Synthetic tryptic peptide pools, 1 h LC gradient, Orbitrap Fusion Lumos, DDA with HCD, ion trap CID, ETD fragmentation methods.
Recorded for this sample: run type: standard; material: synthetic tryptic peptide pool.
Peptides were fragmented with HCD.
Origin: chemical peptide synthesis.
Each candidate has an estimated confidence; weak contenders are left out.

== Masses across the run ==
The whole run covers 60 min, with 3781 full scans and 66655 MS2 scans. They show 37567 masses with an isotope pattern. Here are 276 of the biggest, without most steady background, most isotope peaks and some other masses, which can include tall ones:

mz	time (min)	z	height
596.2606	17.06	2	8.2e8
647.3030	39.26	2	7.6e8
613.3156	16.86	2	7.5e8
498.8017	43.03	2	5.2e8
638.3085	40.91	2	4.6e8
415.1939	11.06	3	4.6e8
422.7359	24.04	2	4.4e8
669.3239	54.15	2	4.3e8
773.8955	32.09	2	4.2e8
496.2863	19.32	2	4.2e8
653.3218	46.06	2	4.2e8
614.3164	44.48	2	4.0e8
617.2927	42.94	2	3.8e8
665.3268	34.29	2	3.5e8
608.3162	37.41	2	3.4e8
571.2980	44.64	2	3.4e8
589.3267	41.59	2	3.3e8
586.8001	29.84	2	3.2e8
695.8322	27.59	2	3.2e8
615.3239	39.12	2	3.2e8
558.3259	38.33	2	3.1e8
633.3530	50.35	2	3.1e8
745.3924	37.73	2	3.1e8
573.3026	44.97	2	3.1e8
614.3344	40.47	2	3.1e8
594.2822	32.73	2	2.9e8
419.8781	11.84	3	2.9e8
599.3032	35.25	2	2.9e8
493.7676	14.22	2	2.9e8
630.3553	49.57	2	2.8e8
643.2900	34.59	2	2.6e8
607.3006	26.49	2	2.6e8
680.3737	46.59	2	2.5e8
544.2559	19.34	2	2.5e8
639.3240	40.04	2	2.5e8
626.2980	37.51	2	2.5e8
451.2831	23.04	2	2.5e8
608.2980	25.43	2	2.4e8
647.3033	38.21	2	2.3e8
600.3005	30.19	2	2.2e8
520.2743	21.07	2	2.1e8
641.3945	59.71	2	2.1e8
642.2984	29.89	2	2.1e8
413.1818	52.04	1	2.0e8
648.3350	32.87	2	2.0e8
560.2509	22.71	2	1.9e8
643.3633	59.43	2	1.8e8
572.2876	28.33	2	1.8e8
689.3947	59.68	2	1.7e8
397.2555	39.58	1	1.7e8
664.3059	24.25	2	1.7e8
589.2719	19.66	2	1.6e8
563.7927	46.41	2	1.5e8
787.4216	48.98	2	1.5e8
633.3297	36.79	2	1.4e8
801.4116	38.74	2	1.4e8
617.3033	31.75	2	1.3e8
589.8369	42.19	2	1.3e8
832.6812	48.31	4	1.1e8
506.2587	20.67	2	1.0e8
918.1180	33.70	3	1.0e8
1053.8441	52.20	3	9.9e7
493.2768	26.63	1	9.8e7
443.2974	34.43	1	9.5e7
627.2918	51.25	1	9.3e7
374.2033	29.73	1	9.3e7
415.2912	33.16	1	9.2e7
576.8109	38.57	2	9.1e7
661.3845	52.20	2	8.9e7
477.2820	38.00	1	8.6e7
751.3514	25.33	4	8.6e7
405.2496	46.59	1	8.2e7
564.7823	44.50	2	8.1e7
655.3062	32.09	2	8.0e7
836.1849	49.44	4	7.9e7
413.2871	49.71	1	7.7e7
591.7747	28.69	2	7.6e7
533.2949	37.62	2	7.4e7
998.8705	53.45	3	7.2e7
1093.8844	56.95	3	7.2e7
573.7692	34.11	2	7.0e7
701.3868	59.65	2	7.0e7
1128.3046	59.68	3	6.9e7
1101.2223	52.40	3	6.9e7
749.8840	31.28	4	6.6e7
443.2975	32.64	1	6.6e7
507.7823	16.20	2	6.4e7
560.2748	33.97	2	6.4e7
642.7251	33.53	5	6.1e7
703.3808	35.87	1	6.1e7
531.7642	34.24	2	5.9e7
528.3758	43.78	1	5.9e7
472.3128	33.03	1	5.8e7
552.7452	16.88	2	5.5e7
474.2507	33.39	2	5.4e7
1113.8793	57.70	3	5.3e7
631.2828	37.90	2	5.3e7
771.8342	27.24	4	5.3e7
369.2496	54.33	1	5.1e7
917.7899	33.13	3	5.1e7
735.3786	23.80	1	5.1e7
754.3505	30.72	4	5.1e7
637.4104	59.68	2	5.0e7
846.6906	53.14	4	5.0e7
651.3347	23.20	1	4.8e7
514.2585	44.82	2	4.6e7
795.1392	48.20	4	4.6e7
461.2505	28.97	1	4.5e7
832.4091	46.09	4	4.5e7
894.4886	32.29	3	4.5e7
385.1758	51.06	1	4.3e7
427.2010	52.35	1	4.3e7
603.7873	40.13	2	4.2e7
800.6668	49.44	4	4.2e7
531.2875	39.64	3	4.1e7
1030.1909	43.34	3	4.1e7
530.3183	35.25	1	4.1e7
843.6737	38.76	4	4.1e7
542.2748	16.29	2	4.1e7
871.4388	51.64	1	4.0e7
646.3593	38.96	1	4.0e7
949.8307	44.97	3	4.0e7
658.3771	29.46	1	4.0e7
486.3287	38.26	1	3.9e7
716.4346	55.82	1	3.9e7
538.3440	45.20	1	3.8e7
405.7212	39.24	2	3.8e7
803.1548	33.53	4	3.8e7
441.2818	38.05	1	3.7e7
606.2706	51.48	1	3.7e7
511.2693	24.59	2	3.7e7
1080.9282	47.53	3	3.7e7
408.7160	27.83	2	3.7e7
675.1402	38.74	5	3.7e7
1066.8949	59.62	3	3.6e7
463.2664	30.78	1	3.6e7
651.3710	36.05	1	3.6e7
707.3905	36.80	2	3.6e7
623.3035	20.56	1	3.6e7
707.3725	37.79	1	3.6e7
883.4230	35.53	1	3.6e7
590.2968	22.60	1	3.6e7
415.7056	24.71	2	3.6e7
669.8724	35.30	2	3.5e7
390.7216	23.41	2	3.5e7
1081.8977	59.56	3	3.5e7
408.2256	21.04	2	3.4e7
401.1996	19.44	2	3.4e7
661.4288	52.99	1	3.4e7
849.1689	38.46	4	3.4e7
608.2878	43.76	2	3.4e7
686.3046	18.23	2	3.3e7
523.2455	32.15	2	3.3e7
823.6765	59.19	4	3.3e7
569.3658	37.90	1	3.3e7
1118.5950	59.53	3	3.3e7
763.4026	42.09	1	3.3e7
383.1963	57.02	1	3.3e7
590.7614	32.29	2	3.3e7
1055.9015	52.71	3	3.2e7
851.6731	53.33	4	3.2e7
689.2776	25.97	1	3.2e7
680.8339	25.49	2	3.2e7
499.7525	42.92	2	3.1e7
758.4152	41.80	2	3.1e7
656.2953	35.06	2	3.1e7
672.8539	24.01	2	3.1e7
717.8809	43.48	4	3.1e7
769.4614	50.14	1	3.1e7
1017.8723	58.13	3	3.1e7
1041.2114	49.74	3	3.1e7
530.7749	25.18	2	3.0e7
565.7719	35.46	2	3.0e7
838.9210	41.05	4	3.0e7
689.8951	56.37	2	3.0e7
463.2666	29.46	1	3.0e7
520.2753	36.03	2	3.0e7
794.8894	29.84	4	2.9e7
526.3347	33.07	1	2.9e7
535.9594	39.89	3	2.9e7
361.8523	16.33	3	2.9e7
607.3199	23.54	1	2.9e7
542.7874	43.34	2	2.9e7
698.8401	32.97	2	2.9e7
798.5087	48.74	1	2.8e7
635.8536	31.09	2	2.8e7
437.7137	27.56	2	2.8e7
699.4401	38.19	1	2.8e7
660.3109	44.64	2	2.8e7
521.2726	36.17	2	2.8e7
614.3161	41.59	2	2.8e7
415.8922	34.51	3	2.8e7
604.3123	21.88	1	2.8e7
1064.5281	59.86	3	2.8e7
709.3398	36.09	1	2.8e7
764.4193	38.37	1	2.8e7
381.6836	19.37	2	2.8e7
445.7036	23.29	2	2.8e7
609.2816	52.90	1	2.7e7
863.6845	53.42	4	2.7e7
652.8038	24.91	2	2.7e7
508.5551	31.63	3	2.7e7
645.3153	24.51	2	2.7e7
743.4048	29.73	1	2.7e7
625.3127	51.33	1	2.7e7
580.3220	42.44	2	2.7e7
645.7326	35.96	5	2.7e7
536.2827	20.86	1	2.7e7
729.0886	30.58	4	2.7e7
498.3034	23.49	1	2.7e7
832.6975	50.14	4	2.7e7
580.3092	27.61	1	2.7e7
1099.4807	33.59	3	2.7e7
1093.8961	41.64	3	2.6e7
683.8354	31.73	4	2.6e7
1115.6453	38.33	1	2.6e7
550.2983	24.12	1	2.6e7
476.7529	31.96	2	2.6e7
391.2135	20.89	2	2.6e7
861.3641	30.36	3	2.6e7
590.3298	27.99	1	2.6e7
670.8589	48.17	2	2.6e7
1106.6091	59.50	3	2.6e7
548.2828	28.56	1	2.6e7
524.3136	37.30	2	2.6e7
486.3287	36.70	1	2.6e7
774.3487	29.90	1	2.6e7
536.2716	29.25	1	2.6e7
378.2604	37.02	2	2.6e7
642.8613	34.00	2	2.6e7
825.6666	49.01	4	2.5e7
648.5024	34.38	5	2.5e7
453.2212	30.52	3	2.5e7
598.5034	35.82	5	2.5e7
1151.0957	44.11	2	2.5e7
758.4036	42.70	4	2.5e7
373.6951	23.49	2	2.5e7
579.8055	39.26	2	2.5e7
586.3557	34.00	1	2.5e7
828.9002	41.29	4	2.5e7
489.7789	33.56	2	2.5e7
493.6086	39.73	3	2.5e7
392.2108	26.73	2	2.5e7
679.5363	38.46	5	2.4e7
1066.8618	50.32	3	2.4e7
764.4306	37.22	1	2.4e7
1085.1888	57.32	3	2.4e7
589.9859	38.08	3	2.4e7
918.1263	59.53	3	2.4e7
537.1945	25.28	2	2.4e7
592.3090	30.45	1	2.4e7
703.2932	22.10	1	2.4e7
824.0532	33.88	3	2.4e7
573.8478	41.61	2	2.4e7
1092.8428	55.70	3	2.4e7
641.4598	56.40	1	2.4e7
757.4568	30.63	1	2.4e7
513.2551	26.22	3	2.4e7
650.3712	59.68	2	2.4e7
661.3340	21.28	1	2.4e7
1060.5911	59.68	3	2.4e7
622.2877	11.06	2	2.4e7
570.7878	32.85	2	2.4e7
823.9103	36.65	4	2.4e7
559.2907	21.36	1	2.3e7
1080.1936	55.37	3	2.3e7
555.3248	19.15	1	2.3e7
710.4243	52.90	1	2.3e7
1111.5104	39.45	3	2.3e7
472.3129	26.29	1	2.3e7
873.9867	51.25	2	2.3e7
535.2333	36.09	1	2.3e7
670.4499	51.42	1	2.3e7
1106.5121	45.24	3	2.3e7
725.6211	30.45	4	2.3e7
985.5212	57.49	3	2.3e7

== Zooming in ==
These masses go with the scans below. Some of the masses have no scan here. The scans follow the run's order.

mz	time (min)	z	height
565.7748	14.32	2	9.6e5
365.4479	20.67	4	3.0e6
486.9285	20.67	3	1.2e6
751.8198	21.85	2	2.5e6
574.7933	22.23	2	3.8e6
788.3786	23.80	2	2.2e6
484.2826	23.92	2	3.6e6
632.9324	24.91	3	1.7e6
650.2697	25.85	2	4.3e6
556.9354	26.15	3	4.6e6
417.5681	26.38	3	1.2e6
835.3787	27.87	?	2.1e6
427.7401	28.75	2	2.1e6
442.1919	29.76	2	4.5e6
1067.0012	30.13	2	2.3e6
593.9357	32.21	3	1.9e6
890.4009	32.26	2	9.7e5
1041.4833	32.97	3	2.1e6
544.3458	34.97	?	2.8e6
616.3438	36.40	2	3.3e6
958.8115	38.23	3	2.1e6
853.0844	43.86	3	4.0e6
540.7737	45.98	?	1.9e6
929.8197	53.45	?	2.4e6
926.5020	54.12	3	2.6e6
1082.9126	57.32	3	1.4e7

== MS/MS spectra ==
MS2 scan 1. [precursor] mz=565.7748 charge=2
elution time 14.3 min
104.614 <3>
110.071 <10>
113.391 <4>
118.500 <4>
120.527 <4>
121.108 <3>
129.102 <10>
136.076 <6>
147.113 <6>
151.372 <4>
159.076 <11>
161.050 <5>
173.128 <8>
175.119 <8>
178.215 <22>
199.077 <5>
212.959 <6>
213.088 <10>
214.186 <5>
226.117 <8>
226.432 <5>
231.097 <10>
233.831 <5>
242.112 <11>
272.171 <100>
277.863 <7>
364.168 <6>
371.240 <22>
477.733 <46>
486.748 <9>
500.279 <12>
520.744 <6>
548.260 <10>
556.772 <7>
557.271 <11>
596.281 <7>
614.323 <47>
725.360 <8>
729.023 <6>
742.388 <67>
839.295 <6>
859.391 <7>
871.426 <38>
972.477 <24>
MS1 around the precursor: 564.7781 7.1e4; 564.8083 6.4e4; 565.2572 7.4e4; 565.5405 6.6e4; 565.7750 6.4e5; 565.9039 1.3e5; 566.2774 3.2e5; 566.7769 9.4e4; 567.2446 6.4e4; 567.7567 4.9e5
Candidate: ASTEQNEVPR (prob. 99%)
Peak labels: 175.12 -> y1, 272.17 -> y2, 371.24 -> y3, 500.28 -> y4, 614.32 -> y5, 742.39 -> y6, 871.43 -> y7, 972.48 -> y8, 486.75 -> y8++, 159.08 -> b2, 859.39 -> b8, 725.36 -> y6-NH3, 477.73 -> y8-H2O++, 242.11 -> b3-H2O, 556.77 -> parent-H2O++, 557.27 -> parent-NH3++, 213.09 -> internal TE-H2O, 231.10 -> internal TE

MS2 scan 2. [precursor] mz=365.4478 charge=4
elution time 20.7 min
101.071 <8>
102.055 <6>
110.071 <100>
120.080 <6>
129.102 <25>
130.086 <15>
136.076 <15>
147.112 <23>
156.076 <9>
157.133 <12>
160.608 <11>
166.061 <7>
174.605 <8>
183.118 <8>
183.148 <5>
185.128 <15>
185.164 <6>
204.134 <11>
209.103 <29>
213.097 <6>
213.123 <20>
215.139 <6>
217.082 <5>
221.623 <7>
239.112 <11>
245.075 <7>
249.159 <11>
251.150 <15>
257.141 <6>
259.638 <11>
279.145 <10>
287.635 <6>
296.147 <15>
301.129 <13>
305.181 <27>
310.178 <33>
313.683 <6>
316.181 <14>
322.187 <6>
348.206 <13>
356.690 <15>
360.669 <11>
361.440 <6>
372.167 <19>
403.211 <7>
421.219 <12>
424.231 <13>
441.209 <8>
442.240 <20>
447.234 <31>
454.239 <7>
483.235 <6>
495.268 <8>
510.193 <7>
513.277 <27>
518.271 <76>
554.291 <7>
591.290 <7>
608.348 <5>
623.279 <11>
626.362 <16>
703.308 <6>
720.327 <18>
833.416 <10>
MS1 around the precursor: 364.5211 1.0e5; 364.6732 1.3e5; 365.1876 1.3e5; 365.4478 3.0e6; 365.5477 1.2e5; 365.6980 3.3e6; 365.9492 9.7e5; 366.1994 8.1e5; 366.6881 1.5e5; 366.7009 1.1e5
Candidate: PIHQDELLAHTGK (prob. 99%)
Peak labels: 147.11 -> y1, 204.13 -> y2, 305.18 -> y3, 442.24 -> y4, 221.62 -> y4++, 513.28 -> y5, 257.14 -> y5++, 626.36 -> y6, 313.68 -> y6++, 348.21 -> b3, 174.61 -> b3++, 591.29 -> b5, 296.15 -> b5++, 720.33 -> b6, 360.67 -> b6++, 833.42 -> b7, 129.10 -> y1-H2O, 130.09 -> y1-NH3, 424.23 -> y4-H2O, 495.27 -> y5-H2O, 608.35 -> y6-H2O, 287.64 -> b5-NH3++, 703.31 -> b6-NH3, 183.15 -> a2, 157.13 -> internal LA-CO, 185.13 -> internal LA, 209.10 -> internal AH, 217.08 -> internal DE-CO, 239.11 -> internal HT, 245.08 -> internal DE, 251.15 -> internal IH, 322.19 -> internal LAH, 510.19 -> internal HQDE, 101.07 -> imm Q, 102.06 -> imm E, 110.07 -> imm H

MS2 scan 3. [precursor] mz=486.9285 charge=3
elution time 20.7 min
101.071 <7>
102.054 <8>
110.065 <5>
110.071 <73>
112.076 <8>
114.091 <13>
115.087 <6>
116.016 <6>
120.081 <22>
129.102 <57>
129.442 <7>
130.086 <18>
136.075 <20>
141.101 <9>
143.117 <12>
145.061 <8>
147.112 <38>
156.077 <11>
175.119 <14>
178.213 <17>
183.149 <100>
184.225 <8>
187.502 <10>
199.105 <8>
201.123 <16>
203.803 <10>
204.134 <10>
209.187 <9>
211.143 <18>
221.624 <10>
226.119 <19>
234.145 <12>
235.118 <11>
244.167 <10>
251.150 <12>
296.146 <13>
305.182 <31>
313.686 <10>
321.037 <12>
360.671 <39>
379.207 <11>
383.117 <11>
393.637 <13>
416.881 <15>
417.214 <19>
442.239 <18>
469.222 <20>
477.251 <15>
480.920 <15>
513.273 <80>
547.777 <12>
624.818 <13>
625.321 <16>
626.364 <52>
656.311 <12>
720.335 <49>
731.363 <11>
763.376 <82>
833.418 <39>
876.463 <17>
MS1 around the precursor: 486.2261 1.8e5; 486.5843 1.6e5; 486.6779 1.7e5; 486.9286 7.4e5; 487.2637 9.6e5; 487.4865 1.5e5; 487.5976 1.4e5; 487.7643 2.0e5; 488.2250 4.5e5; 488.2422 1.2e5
Same neutral mass as scan 2, at another charge and at about the same time. Recurring here: scan 2's y1, y2, y3, y4, y4++, y5, y6 and y6++.
Candidate: PIHQDELLAHTGK (prob. 99%)
Peak labels: 147.11 -> y1, 204.13 -> y2, 305.18 -> y3, 442.24 -> y4, 221.62 -> y4++, 513.27 -> y5, 626.36 -> y6, 313.69 -> y6++, 624.82 -> y11++, 416.88 -> y11+++, 211.14 -> b2, 296.15 -> b5++, 720.34 -> b6, 360.67 -> b6++, 833.42 -> b7, 417.21 -> b7++, 129.10 -> y1-H2O, 130.09 -> y1-NH3, 547.78 -> y10-NH3++, 183.15 -> a2, 480.92 -> parent-H2O+++, 251.15 -> internal IH, 379.21 -> internal IHQ, 101.07 -> imm Q, 102.05 -> imm E, 110.07 -> imm H, 625.32 -> y11++ 13C

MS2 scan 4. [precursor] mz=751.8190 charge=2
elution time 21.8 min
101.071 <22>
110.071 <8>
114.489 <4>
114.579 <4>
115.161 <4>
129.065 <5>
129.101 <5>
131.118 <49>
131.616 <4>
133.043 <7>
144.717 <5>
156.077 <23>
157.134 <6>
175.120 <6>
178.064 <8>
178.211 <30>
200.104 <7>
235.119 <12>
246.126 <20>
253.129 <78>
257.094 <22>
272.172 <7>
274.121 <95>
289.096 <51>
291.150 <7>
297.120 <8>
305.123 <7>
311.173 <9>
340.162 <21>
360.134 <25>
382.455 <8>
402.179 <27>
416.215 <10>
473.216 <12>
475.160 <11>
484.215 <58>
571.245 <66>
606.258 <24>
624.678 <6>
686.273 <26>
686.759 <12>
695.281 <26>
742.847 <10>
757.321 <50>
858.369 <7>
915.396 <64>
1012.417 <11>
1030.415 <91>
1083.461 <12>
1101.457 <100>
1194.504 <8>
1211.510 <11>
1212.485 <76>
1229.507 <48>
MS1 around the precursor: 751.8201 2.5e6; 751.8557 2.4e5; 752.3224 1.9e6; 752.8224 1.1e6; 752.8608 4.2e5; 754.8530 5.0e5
Candidate: IC[+57.0215]QADGTWSGSSPH (prob. 99%)
Peak labels: 156.08 -> y1, 253.13 -> y2, 340.16 -> y3, 484.22 -> y5, 571.25 -> y6, 757.32 -> y7, 858.37 -> y8, 915.40 -> y9, 1030.42 -> y10, 1101.46 -> y11, 1229.51 -> y12, 695.28 -> y13++, 274.12 -> b2, 402.18 -> b3, 473.22 -> b4, 235.12 -> y2-H2O, 1012.42 -> y10-H2O, 1083.46 -> y11-H2O, 1211.51 -> y12-H2O, 1212.49 -> y12-NH3, 606.26 -> y12-H2O++, 686.27 -> y13-H2O++, 686.76 -> y13-NH3++, 246.13 -> a2, 200.10 -> internal QA, 289.10 -> internal C[+57.0215]Q, 360.13 -> internal C[+57.0215]QA, 475.16 -> internal C[+57.0215]QAD, 101.07 -> imm Q, 110.07 -> imm H, 133.04 -> imm C(cam)

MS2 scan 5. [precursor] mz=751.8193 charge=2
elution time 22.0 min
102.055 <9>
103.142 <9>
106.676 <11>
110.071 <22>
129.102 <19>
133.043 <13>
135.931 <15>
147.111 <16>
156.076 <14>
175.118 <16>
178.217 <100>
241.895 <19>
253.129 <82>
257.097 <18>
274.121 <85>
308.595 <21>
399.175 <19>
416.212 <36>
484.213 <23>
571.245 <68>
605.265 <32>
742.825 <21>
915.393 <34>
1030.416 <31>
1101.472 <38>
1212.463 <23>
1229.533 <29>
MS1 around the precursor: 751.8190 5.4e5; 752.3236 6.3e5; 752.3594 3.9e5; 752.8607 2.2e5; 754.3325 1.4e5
The same precursor as scan 4 and at about the same time. Recurring here: that scan's b2, y1, y2, y5, y6, y9 and y10.
Candidate: IC[+57.0215]QADGTWSGSSPH (prob. 99%)
Peak labels: 156.08 -> y1, 253.13 -> y2, 484.21 -> y5, 571.25 -> y6, 915.39 -> y9, 1030.42 -> y10, 274.12 -> b2, 110.07 -> imm H, 133.04 -> imm C(cam)

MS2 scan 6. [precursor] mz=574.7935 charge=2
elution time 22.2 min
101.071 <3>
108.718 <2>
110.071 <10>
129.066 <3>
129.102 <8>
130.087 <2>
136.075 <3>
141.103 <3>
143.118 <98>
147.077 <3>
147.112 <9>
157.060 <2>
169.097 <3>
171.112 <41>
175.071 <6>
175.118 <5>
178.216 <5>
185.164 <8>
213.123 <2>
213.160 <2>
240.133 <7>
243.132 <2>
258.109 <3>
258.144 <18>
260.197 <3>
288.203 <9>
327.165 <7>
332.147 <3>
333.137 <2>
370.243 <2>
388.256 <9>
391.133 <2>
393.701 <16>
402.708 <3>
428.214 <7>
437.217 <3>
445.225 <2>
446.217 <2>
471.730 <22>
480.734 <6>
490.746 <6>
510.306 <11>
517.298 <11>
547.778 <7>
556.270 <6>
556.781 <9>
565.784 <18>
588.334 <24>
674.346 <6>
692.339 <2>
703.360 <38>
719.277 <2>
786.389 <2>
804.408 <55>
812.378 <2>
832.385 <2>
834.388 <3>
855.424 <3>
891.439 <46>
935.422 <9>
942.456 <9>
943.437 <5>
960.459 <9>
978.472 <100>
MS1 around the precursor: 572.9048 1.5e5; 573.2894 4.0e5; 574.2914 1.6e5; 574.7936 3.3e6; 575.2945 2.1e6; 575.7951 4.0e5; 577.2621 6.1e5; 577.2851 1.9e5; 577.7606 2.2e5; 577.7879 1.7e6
Candidate: GLSSTDAEQLK (prob. 99%)
Peak labels: 147.11 -> y1, 260.20 -> y2, 388.26 -> y3, 517.30 -> y4, 588.33 -> y5, 703.36 -> y6, 804.41 -> y7, 402.71 -> y7++, 891.44 -> y8, 978.47 -> y9, 171.11 -> b2, 258.14 -> b3, 129.10 -> y1-H2O, 130.09 -> y1-NH3, 370.24 -> y3-H2O, 393.70 -> y7-H2O++, 437.22 -> y8-H2O++, 960.46 -> y9-H2O, 480.73 -> y9-H2O++, 240.13 -> b3-H2O, 327.17 -> b4-H2O, 428.21 -> b5-H2O, 143.12 -> a2, 565.78 -> parent-H2O++, 147.08 -> internal SS-CO, 157.06 -> internal SS-H2O, 175.07 -> internal SS, 258.11 -> internal EQ, 101.07 -> imm Q

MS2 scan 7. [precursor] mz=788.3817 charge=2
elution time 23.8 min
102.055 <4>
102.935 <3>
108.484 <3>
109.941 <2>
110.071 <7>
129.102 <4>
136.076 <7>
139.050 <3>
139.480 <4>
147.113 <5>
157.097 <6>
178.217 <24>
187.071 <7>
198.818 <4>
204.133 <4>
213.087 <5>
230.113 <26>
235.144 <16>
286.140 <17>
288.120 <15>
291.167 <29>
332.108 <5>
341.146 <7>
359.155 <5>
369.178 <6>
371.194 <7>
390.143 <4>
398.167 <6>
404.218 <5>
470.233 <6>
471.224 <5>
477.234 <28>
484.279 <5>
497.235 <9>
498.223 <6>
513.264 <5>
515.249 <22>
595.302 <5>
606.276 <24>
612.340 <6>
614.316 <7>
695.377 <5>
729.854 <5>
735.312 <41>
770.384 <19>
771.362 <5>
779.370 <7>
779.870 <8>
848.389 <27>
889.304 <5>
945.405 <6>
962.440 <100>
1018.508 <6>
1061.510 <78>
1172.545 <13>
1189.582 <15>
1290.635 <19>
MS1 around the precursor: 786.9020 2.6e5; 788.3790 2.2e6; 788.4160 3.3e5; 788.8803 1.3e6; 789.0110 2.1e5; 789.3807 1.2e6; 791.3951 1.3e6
Candidate: VGETQVNLEEGESGK (prob. 99%)
Peak labels: 147.11 -> y1, 204.13 -> y2, 291.17 -> y3, 477.23 -> y5, 606.28 -> y6, 735.31 -> y7, 848.39 -> y8, 962.44 -> y9, 1061.51 -> y10, 1189.58 -> y11, 595.30 -> y11++, 1290.64 -> y12, 157.10 -> b2, 286.14 -> b3, 515.25 -> b5, 614.32 -> b6, 359.16 -> y7-H2O++, 945.41 -> y9-NH3, 1172.55 -> y11-NH3, 729.85 -> y14-H2O++, 369.18 -> b4-H2O, 497.24 -> b5-H2O, 498.22 -> b5-NH3, 129.10 -> a2, 779.37 -> parent-H2O++, 779.87 -> parent-NH3++, 187.07 -> internal GE, 230.11 -> internal TQ, 288.12 -> internal GET, 102.06 -> imm E

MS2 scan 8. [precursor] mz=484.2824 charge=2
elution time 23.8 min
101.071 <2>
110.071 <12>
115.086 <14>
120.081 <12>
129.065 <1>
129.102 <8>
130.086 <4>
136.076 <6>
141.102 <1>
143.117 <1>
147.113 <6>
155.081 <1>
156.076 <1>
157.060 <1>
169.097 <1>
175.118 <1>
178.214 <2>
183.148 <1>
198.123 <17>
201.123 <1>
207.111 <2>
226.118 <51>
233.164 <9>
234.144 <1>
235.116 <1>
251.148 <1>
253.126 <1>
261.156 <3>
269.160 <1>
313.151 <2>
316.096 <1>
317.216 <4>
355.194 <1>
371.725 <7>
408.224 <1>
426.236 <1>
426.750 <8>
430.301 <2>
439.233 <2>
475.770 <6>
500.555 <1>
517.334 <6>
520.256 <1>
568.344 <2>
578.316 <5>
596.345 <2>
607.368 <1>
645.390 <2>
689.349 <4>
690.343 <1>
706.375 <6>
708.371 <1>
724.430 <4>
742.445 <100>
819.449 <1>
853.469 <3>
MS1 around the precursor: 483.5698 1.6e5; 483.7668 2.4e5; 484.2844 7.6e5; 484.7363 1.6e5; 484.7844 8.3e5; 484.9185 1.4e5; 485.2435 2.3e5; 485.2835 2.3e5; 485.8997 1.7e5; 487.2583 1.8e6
Candidate: PQPQSLGLK (prob. 99%)
Peak labels: 147.11 -> y1, 317.22 -> y3, 430.30 -> y4, 517.33 -> y5, 645.39 -> y6, 742.45 -> y7, 371.73 -> y7++, 226.12 -> b2, 708.37 -> b7, 129.10 -> y1-H2O, 130.09 -> y1-NH3, 724.43 -> y7-H2O, 853.47 -> y8-NH3, 426.75 -> y8-H2O++, 520.26 -> b5-H2O, 198.12 -> a2, 475.77 -> parent-NH3++, 201.12 -> internal SL, 313.15 -> internal PQS, 426.24 -> internal PQSL, 596.35 -> internal PQSLGL, 101.07 -> imm Q

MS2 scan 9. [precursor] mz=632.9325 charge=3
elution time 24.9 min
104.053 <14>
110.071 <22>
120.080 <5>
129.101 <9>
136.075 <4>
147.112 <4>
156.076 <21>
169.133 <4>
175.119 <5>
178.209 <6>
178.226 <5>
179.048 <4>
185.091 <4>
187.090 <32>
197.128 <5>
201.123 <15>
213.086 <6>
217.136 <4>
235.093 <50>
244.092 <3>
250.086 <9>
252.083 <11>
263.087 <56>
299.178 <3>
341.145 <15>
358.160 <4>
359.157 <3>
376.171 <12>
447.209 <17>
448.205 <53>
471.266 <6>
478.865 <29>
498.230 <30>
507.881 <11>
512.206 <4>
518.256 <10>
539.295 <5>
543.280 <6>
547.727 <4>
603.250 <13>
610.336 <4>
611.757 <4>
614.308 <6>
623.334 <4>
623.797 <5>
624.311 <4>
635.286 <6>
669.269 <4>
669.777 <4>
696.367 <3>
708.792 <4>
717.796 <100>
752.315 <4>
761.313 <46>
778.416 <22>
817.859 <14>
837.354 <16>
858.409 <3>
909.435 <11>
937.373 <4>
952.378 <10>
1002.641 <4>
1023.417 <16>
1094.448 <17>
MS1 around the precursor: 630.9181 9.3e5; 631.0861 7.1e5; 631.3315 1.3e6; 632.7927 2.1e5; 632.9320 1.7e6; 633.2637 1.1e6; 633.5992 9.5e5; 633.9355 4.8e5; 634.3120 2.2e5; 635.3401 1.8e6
Candidate: MMLSPDQAADSDHPSSAH (prob. 99%)
Peak labels: 156.08 -> y1, 498.23 -> y5, 635.29 -> y6, 837.35 -> y8, 952.38 -> y9, 1023.42 -> y10, 512.21 -> y10++, 1094.45 -> y11, 547.73 -> y11++, 611.76 -> y12++, 669.27 -> y13++, 717.80 -> y14++, 761.31 -> y15++, 507.88 -> y15+++, 817.86 -> y16++, 263.09 -> b2, 376.17 -> b3, 708.79 -> y14-H2O++, 358.16 -> b3-H2O, 235.09 -> a2, 185.09 -> internal SP, 201.12 -> internal LS, 213.09 -> internal PD, 244.09 -> internal DQ, 341.15 -> internal PDQ, 104.05 -> imm M, 110.07 -> imm H, 669.78 -> y13++ 13C

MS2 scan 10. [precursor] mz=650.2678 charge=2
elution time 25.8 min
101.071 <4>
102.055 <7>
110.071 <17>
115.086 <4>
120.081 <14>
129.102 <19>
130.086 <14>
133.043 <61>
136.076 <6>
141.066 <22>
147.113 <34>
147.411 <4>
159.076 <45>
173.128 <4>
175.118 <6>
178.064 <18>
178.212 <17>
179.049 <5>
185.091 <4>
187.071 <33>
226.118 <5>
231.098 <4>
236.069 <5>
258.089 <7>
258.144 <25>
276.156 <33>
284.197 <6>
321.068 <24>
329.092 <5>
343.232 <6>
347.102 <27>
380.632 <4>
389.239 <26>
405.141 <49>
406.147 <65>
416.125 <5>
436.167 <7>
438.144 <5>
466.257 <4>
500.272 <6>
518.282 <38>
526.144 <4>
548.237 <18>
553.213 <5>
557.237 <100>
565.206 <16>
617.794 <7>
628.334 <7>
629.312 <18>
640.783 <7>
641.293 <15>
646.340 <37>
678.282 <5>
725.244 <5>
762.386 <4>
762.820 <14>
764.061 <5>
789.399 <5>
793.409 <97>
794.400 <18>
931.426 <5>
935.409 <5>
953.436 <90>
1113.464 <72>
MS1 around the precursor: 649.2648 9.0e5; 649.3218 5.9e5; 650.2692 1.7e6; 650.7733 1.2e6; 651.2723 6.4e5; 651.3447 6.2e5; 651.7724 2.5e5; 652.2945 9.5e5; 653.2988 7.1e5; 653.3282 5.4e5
Candidate: GEC[+57.0215]C[+57.0215]FQEIEK (prob. 99%)
Peak labels: 147.11 -> y1, 276.16 -> y2, 389.24 -> y3, 518.28 -> y4, 646.34 -> y5, 793.41 -> y6, 953.44 -> y7, 1113.46 -> y8, 557.24 -> y8++, 187.07 -> b2, 347.10 -> b3, 129.10 -> y1-H2O, 130.09 -> y1-NH3, 258.14 -> y2-H2O, 500.27 -> y4-H2O, 628.33 -> y5-H2O, 629.31 -> y5-NH3, 548.24 -> y8-H2O++, 329.09 -> b3-H2O, 159.08 -> a2, 321.07 -> internal C[+57.0215]C[+57.0215], 436.17 -> internal C[+57.0215]FQ, 565.21 -> internal C[+57.0215]FQE, 101.07 -> imm Q, 102.06 -> imm E, 120.08 -> imm F, 133.04 -> imm C(cam), 794.40 -> y6 13C

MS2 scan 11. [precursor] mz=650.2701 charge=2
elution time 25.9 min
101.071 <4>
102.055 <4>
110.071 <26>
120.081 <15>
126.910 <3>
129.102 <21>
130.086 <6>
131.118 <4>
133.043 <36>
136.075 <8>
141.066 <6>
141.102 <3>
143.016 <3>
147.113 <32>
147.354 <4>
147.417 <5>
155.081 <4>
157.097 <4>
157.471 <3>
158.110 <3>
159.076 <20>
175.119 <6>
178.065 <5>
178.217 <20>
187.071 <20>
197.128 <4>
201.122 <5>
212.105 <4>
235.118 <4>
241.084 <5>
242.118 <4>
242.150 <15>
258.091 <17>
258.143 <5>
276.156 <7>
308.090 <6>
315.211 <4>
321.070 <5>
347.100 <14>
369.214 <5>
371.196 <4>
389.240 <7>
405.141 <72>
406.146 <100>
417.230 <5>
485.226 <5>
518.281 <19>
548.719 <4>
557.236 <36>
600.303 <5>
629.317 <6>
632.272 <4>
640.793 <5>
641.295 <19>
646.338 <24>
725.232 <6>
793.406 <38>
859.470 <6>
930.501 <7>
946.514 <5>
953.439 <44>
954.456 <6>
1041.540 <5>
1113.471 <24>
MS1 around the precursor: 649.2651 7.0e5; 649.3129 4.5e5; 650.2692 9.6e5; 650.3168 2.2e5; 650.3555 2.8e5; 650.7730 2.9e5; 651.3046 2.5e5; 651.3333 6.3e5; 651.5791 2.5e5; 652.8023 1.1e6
Same precursor as scan 10 and at about the same time. Shared peaks include that scan's y2, y3, y4, y5, y6, y7, y8 and y8++.
Candidate: GEC[+57.0215]C[+57.0215]FQEIEK (prob. 99%)
Peak labels: 147.11 -> y1, 276.16 -> y2, 389.24 -> y3, 518.28 -> y4, 646.34 -> y5, 793.41 -> y6, 953.44 -> y7, 1113.47 -> y8, 557.24 -> y8++, 187.07 -> b2, 347.10 -> b3, 129.10 -> y1-H2O, 130.09 -> y1-NH3, 258.14 -> y2-H2O, 629.32 -> y5-NH3, 548.72 -> y8-NH3++, 159.08 -> a2, 371.20 -> internal QEI, 101.07 -> imm Q, 102.06 -> imm E, 120.08 -> imm F, 133.04 -> imm C(cam), 954.46 -> y7 13C

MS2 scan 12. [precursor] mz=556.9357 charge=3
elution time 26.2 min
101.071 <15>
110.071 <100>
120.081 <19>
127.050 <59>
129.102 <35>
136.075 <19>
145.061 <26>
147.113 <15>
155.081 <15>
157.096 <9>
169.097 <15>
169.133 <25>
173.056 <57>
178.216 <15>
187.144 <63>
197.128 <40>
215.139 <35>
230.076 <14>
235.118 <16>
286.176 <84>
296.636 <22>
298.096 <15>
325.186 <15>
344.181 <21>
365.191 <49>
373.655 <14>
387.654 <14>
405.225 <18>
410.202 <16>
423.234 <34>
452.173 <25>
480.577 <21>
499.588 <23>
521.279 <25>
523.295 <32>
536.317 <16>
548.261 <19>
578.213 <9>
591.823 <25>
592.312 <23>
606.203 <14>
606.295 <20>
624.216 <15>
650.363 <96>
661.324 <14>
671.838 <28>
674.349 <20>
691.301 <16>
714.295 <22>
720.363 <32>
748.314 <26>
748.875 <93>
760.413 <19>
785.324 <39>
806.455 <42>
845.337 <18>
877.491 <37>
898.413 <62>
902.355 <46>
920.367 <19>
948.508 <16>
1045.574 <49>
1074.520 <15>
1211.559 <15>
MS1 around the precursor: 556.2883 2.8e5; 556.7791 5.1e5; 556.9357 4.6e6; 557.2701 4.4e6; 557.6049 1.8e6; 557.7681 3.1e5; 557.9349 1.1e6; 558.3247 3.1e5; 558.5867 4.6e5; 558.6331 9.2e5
Candidate: GDGPC[+57.0215]HPAAGVNIHPVA (prob. 99%)
Peak labels: 286.18 -> y3, 423.23 -> y4, 536.32 -> y5, 650.36 -> y6, 806.46 -> y8, 877.49 -> y9, 1045.57 -> y11, 523.30 -> y11++, 591.82 -> y12++, 671.84 -> y13++, 720.36 -> y14++, 480.58 -> y14+++, 748.88 -> y15++, 499.59 -> y15+++, 173.06 -> b2, 230.08 -> b3, 624.22 -> b6, 920.37 -> b10, 405.23 -> y4-H2O, 606.20 -> b6-H2O, 387.65 -> b8-H2O++, 845.34 -> b9-H2O, 902.36 -> b10-H2O, 145.06 -> a2, 129.10 -> internal GV-CO, 155.08 -> internal GP, 157.10 -> internal GV, 169.10 -> internal PA, 169.13 -> internal PV-CO, 197.13 -> internal PV, 235.12 -> internal HP, 298.10 -> internal C[+57.0215]H, 365.19 -> internal NIH, 452.17 -> internal GPC[+57.0215]H, 110.07 -> imm H

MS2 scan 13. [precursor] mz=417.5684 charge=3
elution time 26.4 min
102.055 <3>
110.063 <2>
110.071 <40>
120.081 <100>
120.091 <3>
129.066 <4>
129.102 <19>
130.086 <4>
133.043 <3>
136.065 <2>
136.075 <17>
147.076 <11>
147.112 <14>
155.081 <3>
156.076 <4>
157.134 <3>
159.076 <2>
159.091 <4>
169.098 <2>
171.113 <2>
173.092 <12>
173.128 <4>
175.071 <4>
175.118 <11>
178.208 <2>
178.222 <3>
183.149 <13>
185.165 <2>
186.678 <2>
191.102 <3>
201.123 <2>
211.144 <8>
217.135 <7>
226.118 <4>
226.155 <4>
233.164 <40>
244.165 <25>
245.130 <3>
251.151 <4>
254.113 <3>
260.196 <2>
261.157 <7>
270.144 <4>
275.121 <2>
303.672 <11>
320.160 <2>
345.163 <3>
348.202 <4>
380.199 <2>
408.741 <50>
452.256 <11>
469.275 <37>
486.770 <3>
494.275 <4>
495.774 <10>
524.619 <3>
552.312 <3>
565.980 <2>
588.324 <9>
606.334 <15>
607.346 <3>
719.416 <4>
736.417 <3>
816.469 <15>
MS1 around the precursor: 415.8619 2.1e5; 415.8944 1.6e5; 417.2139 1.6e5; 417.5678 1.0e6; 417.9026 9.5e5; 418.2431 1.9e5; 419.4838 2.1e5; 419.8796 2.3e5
Candidate: FLSSPLHPQPK (prob. 99%)
Peak labels: 147.11 -> y1, 244.17 -> y2, 469.28 -> y4, 606.33 -> y5, 303.67 -> y5++, 719.42 -> y6, 816.47 -> y7, 408.74 -> y7++, 452.26 -> y8++, 495.77 -> y9++, 552.31 -> y10++, 261.16 -> b2, 129.10 -> y1-H2O, 130.09 -> y1-NH3, 226.16 -> y2-H2O, 486.77 -> y9-H2O++, 233.16 -> a2, 147.08 -> internal SS-CO, 173.13 -> internal LS-CO, 175.07 -> internal SS, 183.15 -> internal PL-CO, 201.12 -> internal LS, 211.14 -> internal PL, 226.12 -> internal PQ, 251.15 -> internal LH, 348.20 -> internal PLH, 110.07 -> imm H, 120.08 -> imm F, 607.35 -> y5 13C

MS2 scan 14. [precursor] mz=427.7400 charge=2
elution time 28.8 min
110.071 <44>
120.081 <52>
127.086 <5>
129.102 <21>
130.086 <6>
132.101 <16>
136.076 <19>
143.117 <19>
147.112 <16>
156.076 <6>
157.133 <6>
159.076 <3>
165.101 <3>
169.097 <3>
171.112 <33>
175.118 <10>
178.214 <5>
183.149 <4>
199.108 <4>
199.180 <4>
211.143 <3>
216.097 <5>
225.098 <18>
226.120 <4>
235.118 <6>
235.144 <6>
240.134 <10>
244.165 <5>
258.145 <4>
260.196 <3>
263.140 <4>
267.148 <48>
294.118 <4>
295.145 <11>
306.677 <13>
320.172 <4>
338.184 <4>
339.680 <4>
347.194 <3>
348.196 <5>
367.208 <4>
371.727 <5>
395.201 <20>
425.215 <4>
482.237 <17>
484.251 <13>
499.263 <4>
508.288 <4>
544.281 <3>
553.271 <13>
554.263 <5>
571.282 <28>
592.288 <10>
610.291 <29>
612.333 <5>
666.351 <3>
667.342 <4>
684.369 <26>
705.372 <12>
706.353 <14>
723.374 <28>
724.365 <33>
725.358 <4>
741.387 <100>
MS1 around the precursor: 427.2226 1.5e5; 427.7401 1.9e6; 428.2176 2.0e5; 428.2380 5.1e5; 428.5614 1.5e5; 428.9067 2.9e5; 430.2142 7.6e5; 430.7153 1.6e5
Candidate: LGLSHSQL (prob. 98%)
Peak labels: 132.10 -> y1, 347.19 -> y3, 484.25 -> y4, 571.28 -> y5, 684.37 -> y6, 741.39 -> y7, 171.11 -> b2, 508.29 -> b5, 723.37 -> b7, 553.27 -> y5-H2O, 554.26 -> y5-NH3, 666.35 -> y6-H2O, 667.34 -> y6-NH3, 724.37 -> y7-NH3, 705.37 -> b7-H2O, 706.35 -> b7-NH3, 143.12 -> a2, 216.10 -> internal SQ, 225.10 -> internal SH, 240.13 -> internal GLS-H2O, 258.15 -> internal GLS, 320.17 -> internal LSH-H2O, 338.18 -> internal LSH, 395.20 -> internal GLSH, 425.22 -> internal LSHS, 110.07 -> imm H, 725.36 -> y7-NH3 13C

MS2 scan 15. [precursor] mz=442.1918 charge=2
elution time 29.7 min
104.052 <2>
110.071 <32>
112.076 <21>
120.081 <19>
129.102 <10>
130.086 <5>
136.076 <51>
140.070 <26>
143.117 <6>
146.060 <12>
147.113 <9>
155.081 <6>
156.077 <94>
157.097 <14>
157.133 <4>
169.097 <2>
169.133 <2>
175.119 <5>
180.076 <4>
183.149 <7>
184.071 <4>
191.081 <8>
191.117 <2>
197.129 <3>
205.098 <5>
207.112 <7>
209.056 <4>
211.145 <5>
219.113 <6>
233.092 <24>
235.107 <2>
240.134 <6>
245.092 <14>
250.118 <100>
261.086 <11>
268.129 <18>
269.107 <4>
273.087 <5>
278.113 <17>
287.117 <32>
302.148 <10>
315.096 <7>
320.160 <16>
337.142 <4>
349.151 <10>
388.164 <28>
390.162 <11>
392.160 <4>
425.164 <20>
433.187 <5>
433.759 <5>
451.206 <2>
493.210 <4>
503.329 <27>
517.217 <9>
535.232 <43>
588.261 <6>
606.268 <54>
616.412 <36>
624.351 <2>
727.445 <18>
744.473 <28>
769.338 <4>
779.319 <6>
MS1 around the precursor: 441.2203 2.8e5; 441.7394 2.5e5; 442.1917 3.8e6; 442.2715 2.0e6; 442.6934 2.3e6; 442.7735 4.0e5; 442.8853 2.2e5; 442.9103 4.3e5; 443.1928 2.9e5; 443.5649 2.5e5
Candidate: NYAFTMH (prob. 99%)
Peak labels: 156.08 -> y1, 287.12 -> y2, 388.16 -> y3, 535.23 -> y4, 606.27 -> y5, 769.34 -> y6, 278.11 -> b2, 349.15 -> b3, 269.11 -> y2-H2O, 517.22 -> y4-H2O, 588.26 -> y5-H2O, 261.09 -> b2-NH3, 250.12 -> a2, 433.19 -> parent-H2O++, 191.12 -> internal AF-CO, 205.10 -> internal TM-CO, 207.11 -> internal YA-CO, 219.11 -> internal AF, 233.09 -> internal TM, 235.11 -> internal YA, 302.15 -> internal AFT-H2O, 320.16 -> internal AFT, 451.21 -> internal AFTM, 104.05 -> imm M, 110.07 -> imm H, 120.08 -> imm F, 136.08 -> imm Y

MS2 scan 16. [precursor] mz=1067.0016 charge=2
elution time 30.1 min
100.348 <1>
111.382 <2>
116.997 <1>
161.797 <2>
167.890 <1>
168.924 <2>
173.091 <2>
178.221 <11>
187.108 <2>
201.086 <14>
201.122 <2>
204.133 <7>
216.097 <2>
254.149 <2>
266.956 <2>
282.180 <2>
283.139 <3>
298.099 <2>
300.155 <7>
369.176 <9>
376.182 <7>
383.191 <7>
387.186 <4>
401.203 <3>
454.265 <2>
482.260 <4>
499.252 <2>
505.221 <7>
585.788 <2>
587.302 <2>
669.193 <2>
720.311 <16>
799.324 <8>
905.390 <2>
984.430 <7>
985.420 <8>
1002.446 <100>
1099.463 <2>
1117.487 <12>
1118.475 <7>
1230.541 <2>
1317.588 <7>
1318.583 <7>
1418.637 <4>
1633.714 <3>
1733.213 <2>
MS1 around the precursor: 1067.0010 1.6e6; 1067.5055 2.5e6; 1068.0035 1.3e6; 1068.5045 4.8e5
Candidate: AEVSLSQTSLDPGQSQEGDGK (prob. 99%)
Peak labels: 204.13 -> y2, 376.18 -> y4, 505.22 -> y5, 720.31 -> y7, 905.39 -> y9, 1002.45 -> y10, 1117.49 -> y11, 1230.54 -> y12, 1317.59 -> y13, 1418.64 -> y14, 1633.71 -> y16, 201.09 -> b2, 300.16 -> b3, 387.19 -> b4, 587.30 -> b6, 187.11 -> y2-NH3, 984.43 -> y10-H2O, 985.42 -> y10-NH3, 1099.46 -> y11-H2O, 369.18 -> b4-H2O, 482.26 -> b5-H2O, 173.09 -> a2, 201.12 -> internal SL, 216.10 -> internal SQ, 283.14 -> internal PGQ, 383.19 -> internal LDPG, 1118.48 -> y11 13C, 1318.58 -> y13 13C

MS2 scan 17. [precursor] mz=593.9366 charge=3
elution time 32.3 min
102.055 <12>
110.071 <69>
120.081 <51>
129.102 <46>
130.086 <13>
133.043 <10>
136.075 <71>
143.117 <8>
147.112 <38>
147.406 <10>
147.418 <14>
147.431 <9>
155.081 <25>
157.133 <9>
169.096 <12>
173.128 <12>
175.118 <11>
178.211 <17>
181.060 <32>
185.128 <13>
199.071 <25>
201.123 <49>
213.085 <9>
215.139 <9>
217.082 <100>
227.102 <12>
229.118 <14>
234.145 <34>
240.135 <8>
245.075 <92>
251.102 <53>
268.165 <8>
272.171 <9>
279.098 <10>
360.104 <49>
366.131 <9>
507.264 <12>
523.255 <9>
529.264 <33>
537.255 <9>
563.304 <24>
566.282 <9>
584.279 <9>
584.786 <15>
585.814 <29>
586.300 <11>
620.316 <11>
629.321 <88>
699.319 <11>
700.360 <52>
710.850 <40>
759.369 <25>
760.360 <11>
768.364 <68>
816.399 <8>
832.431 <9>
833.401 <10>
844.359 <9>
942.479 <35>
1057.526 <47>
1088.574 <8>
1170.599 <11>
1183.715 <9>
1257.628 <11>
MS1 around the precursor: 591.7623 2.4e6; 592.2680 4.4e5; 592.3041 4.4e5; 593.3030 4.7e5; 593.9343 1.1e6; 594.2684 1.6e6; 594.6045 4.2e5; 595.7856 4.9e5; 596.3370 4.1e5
Candidate: DEDYSLDEIHTEVSK (prob. 99%)
Peak labels: 147.11 -> y1, 234.15 -> y2, 563.30 -> y5, 700.36 -> y6, 942.48 -> y8, 1057.53 -> y9, 529.26 -> y9++, 1170.60 -> y10, 1257.63 -> y11, 629.32 -> y11++, 710.85 -> y12++, 768.36 -> y13++, 245.08 -> b2, 360.10 -> b3, 129.10 -> y1-H2O, 130.09 -> y1-NH3, 620.32 -> y11-H2O++, 759.37 -> y13-H2O++, 217.08 -> a2, 173.13 -> internal SL-CO, 201.12 -> internal SL, 229.12 -> internal LD, 251.10 -> internal YS, 279.10 -> internal DY, 366.13 -> internal DYS, 102.06 -> imm E, 110.07 -> imm H, 136.08 -> imm Y

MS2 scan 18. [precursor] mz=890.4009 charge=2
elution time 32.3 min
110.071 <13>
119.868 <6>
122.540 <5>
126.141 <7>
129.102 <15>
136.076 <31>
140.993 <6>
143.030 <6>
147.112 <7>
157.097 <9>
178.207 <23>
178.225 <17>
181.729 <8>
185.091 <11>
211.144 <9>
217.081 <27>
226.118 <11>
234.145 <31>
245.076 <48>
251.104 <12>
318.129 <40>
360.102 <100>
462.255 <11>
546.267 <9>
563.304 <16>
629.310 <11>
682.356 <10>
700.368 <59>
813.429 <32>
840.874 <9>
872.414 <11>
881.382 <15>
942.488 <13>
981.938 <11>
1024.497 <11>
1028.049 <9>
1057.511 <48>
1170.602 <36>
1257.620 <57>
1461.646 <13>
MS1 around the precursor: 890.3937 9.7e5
Same neutral mass as scan 17, at another charge and at about the same time. Recurring here: that scan's y2, y5, y6, y8, y9, y10, y11 and y11++.
Candidate: DEDYSLDEIHTEVSK (prob. 99%)
Peak labels: 147.11 -> y1, 234.15 -> y2, 462.26 -> y4, 563.30 -> y5, 700.37 -> y6, 813.43 -> y7, 942.49 -> y8, 1057.51 -> y9, 1170.60 -> y10, 1257.62 -> y11, 629.31 -> y11++, 245.08 -> b2, 360.10 -> b3, 129.10 -> y1-H2O, 546.27 -> y5-NH3, 682.36 -> y6-H2O, 217.08 -> a2, 881.38 -> parent-H2O++, 251.10 -> internal YS, 110.07 -> imm H, 136.08 -> imm Y

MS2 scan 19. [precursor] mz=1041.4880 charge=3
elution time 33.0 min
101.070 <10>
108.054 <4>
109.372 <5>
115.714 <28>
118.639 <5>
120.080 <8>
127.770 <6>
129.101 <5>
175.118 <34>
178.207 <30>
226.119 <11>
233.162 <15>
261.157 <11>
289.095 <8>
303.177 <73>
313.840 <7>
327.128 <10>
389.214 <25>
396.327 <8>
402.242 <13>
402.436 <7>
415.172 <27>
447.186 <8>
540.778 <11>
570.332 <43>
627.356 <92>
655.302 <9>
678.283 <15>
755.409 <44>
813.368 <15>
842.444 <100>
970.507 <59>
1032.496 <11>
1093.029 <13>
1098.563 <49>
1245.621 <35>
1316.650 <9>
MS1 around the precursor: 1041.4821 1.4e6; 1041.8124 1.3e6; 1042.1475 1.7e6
Candidate: IFQC[+57.0215]EPSENNLGSENSAFQQSQGPAVQR (prob. 90%)
Peak labels: 175.12 -> y1, 303.18 -> y2, 402.24 -> y3, 570.33 -> y5, 627.36 -> y6, 755.41 -> y7, 842.44 -> y8, 970.51 -> y9, 1098.56 -> y10, 1245.62 -> y11, 1316.65 -> y12, 261.16 -> b2, 389.21 -> b3, 678.28 -> b5, 540.78 -> y10-H2O++, 233.16 -> a2, 226.12 -> internal GPA, 289.10 -> internal QC[+57.0215], 655.30 -> internal PSENNL, 101.07 -> imm Q, 120.08 -> imm F

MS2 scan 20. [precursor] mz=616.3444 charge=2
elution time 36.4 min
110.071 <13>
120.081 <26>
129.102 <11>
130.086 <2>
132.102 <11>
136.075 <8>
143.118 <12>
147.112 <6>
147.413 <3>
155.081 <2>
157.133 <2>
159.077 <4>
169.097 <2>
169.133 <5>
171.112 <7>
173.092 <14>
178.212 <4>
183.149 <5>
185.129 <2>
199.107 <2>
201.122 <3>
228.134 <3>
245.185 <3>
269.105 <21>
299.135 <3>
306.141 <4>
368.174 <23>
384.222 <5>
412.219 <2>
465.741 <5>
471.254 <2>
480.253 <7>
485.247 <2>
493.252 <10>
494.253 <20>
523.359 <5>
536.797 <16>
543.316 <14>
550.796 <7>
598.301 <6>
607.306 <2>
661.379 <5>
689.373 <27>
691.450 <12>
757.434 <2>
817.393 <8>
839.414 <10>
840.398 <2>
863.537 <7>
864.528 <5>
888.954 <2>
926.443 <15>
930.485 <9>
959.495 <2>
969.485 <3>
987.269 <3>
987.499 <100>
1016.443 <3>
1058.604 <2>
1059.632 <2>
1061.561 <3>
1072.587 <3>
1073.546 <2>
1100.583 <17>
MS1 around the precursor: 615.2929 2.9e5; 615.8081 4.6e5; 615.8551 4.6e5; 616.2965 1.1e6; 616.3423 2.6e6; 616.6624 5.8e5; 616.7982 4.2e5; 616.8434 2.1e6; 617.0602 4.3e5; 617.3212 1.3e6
Candidate: GLGAGHPVPSGGIL (prob. 99%)
Peak labels: 132.10 -> y1, 245.19 -> y2, 543.32 -> y6, 1061.56 -> y12, 171.11 -> b2, 228.13 -> b3, 493.25 -> b6, 689.37 -> b8, 930.49 -> b11, 465.74 -> b11++, 987.50 -> b12, 494.25 -> b12++, 1100.58 -> b13, 550.80 -> b13++, 969.49 -> b12-H2O, 485.25 -> b12-H2O++, 143.12 -> a2, 661.38 -> a8, 959.50 -> a12, 1072.59 -> a13, 299.14 -> internal PSGG, 412.22 -> internal PSGGI, 110.07 -> imm H

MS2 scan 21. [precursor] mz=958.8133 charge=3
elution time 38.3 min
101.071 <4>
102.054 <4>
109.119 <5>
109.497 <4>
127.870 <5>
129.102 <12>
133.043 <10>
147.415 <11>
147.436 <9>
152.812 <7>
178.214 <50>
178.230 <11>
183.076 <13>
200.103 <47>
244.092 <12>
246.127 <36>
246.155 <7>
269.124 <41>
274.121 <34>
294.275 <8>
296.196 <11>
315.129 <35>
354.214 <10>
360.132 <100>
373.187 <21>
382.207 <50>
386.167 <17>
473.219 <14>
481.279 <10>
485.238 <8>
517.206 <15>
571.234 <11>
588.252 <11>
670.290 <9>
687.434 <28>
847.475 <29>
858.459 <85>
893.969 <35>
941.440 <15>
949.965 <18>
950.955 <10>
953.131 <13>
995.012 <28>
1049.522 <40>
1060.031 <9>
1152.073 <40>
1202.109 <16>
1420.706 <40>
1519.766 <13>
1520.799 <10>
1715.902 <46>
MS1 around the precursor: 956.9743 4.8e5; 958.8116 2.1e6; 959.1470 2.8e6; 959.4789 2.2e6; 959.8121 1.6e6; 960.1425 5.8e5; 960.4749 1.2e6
Candidate: AQC[+57.0215]IVANEAMAPVVNSAVSDC[+57.0215]PTLKTK (prob. 90%)
Peak labels: 687.43 -> y6, 847.48 -> y7, 1049.52 -> y9, 1420.71 -> y13, 1519.77 -> y14, 1715.90 -> y16, 858.46 -> y16++, 893.97 -> y17++, 995.01 -> y19++, 1152.07 -> y22++, 200.10 -> b2, 360.13 -> b3, 473.22 -> b4, 129.10 -> y1-H2O, 183.08 -> b2-NH3, 953.13 -> parent-NH3+++, 244.09 -> internal NE, 246.13 -> internal C[+57.0215]I-CO, 274.12 -> internal C[+57.0215]I, 296.20 -> internal PVV, 315.13 -> internal ANE, 373.19 -> internal C[+57.0215]IV, 386.17 -> internal ANEA, 101.07 -> imm Q, 102.05 -> imm E, 133.04 -> imm C(cam)

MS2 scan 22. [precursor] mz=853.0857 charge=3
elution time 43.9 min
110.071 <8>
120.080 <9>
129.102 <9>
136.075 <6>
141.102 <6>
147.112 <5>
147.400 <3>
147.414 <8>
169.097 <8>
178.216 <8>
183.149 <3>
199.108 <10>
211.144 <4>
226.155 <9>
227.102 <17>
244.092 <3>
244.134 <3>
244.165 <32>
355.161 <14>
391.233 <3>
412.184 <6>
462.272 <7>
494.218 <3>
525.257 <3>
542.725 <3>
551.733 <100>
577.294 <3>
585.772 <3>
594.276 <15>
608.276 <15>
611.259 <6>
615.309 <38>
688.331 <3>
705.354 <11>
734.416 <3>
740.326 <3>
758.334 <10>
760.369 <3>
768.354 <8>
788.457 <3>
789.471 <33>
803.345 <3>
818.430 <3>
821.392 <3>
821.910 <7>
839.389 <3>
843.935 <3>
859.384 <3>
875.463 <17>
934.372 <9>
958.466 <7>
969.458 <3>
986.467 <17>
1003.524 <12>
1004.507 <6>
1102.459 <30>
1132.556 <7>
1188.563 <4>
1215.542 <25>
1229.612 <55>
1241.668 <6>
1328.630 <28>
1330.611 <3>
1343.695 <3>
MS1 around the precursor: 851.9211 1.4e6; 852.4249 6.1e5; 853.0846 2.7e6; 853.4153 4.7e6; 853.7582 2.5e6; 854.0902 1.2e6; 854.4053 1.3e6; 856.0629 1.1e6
Candidate: PAMSSHFTQDLLPEQGIQDAFPK (prob. 99%)
Peak labels: 147.11 -> y1, 244.17 -> y2, 391.23 -> y3, 462.27 -> y4, 577.29 -> y5, 705.35 -> y6, 818.43 -> y7, 875.46 -> y8, 1003.52 -> y9, 1132.56 -> y10, 1229.61 -> y11, 615.31 -> y11++, 169.10 -> b2, 611.26 -> b6, 758.33 -> b7, 859.38 -> b8, 494.22 -> b9++, 1102.46 -> b10, 551.73 -> b10++, 1215.54 -> b11, 608.28 -> b11++, 1328.63 -> b12, 129.10 -> y1-H2O, 226.16 -> y2-H2O, 688.33 -> y6-NH3, 740.33 -> b7-H2O, 542.73 -> b10-H2O++, 141.10 -> a2, 183.15 -> internal LP-CO, 199.11 -> internal PE-CO, 211.14 -> internal LP, 227.10 -> internal PE, 244.09 -> internal QD, 355.16 -> internal PEQ, 412.18 -> internal PEQG, 525.26 -> internal PEQGI, 110.07 -> imm H, 120.08 -> imm F

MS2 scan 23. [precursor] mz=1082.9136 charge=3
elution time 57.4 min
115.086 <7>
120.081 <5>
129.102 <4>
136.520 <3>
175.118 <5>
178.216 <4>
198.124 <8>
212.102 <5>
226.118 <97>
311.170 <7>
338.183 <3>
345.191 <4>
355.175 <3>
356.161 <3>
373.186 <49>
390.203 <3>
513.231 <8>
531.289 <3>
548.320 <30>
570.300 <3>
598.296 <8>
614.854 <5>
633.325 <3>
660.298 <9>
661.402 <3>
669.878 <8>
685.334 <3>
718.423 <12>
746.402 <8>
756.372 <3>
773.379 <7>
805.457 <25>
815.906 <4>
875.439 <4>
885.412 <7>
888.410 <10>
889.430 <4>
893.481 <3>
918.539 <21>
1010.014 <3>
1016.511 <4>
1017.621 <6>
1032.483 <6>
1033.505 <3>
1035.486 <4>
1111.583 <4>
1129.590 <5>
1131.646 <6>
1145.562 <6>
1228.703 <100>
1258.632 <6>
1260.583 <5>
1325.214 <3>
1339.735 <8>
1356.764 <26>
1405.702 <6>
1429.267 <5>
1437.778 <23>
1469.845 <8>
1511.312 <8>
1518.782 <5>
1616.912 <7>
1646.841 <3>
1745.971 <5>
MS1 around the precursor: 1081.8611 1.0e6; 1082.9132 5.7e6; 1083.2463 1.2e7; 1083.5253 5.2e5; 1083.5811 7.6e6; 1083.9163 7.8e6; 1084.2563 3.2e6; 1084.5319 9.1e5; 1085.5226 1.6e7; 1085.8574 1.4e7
Candidate: PQFPGASAEFIDKLEFIQPNVISGIPIYR (prob. 99%)
Peak labels: 175.12 -> y1, 338.18 -> y2, 548.32 -> y4, 661.40 -> y5, 718.42 -> y6, 805.46 -> y7, 918.54 -> y8, 1017.62 -> y9, 1131.65 -> y10, 1228.70 -> y11, 614.85 -> y11++, 1356.76 -> y12, 1469.85 -> y13, 1616.91 -> y14, 1745.97 -> y15, 1325.21 -> y23++, 1437.78 -> y26++, 1511.31 -> y27++, 226.12 -> b2, 373.19 -> b3, 598.30 -> b6, 685.33 -> b7, 756.37 -> b8, 885.41 -> b9, 1032.48 -> b10, 1145.56 -> b11, 1260.58 -> b12, 815.91 -> b15++, 889.43 -> b16++, 1010.01 -> b18++, 531.29 -> y4-NH3, 1339.74 -> y12-NH3, 669.88 -> y12-H2O++, 1429.27 -> y26-NH3++, 355.18 -> b3-H2O, 356.16 -> b3-NH3, 198.12 -> a2, 345.19 -> a3, 570.30 -> a6, 212.10 -> internal PN, 311.17 -> internal PNV, 390.20 -> internal EFI, 513.23 -> internal PGASAE, 120.08 -> imm F

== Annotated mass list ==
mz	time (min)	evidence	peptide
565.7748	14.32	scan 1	ASTEQNEVPR
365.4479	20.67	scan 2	PIHQDELLAHTGK
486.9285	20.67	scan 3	PIHQDELLAHTGK
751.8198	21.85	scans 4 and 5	IC[+57.0215]QADGTWSGSSPH
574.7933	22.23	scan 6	GLSSTDAEQLK
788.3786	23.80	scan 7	VGETQVNLEEGESGK
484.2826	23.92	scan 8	PQPQSLGLK
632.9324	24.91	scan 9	MMLSPDQAADSDHPSSAH
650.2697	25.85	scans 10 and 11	GEC[+57.0215]C[+57.0215]FQEIEK
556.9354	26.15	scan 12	GDGPC[+57.0215]HPAAGVNIHPVA
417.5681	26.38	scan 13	FLSSPLHPQPK
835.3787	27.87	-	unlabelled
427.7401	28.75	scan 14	LGLSHSQL
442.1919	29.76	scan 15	NYAFTMH
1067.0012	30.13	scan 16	AEVSLSQTSLDPGQSQEGDGK
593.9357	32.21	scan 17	DEDYSLDEIHTEVSK
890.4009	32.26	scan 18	DEDYSLDEIHTEVSK
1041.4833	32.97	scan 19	IFQC[+57.0215]EPSENNLGSENSAFQQSQGPAVQR
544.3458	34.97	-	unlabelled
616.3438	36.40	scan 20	GLGAGHPVPSGGIL
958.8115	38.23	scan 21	AQC[+57.0215]IVANEAMAPVVNSAVSDC[+57.0215]PTLKTK
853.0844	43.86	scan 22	PAMSSHFTQDLLPEQGIQDAFPK
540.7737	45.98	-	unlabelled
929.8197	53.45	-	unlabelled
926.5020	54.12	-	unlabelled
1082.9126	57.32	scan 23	PQFPGASAEFIDKLEFIQPNVISGIPIYR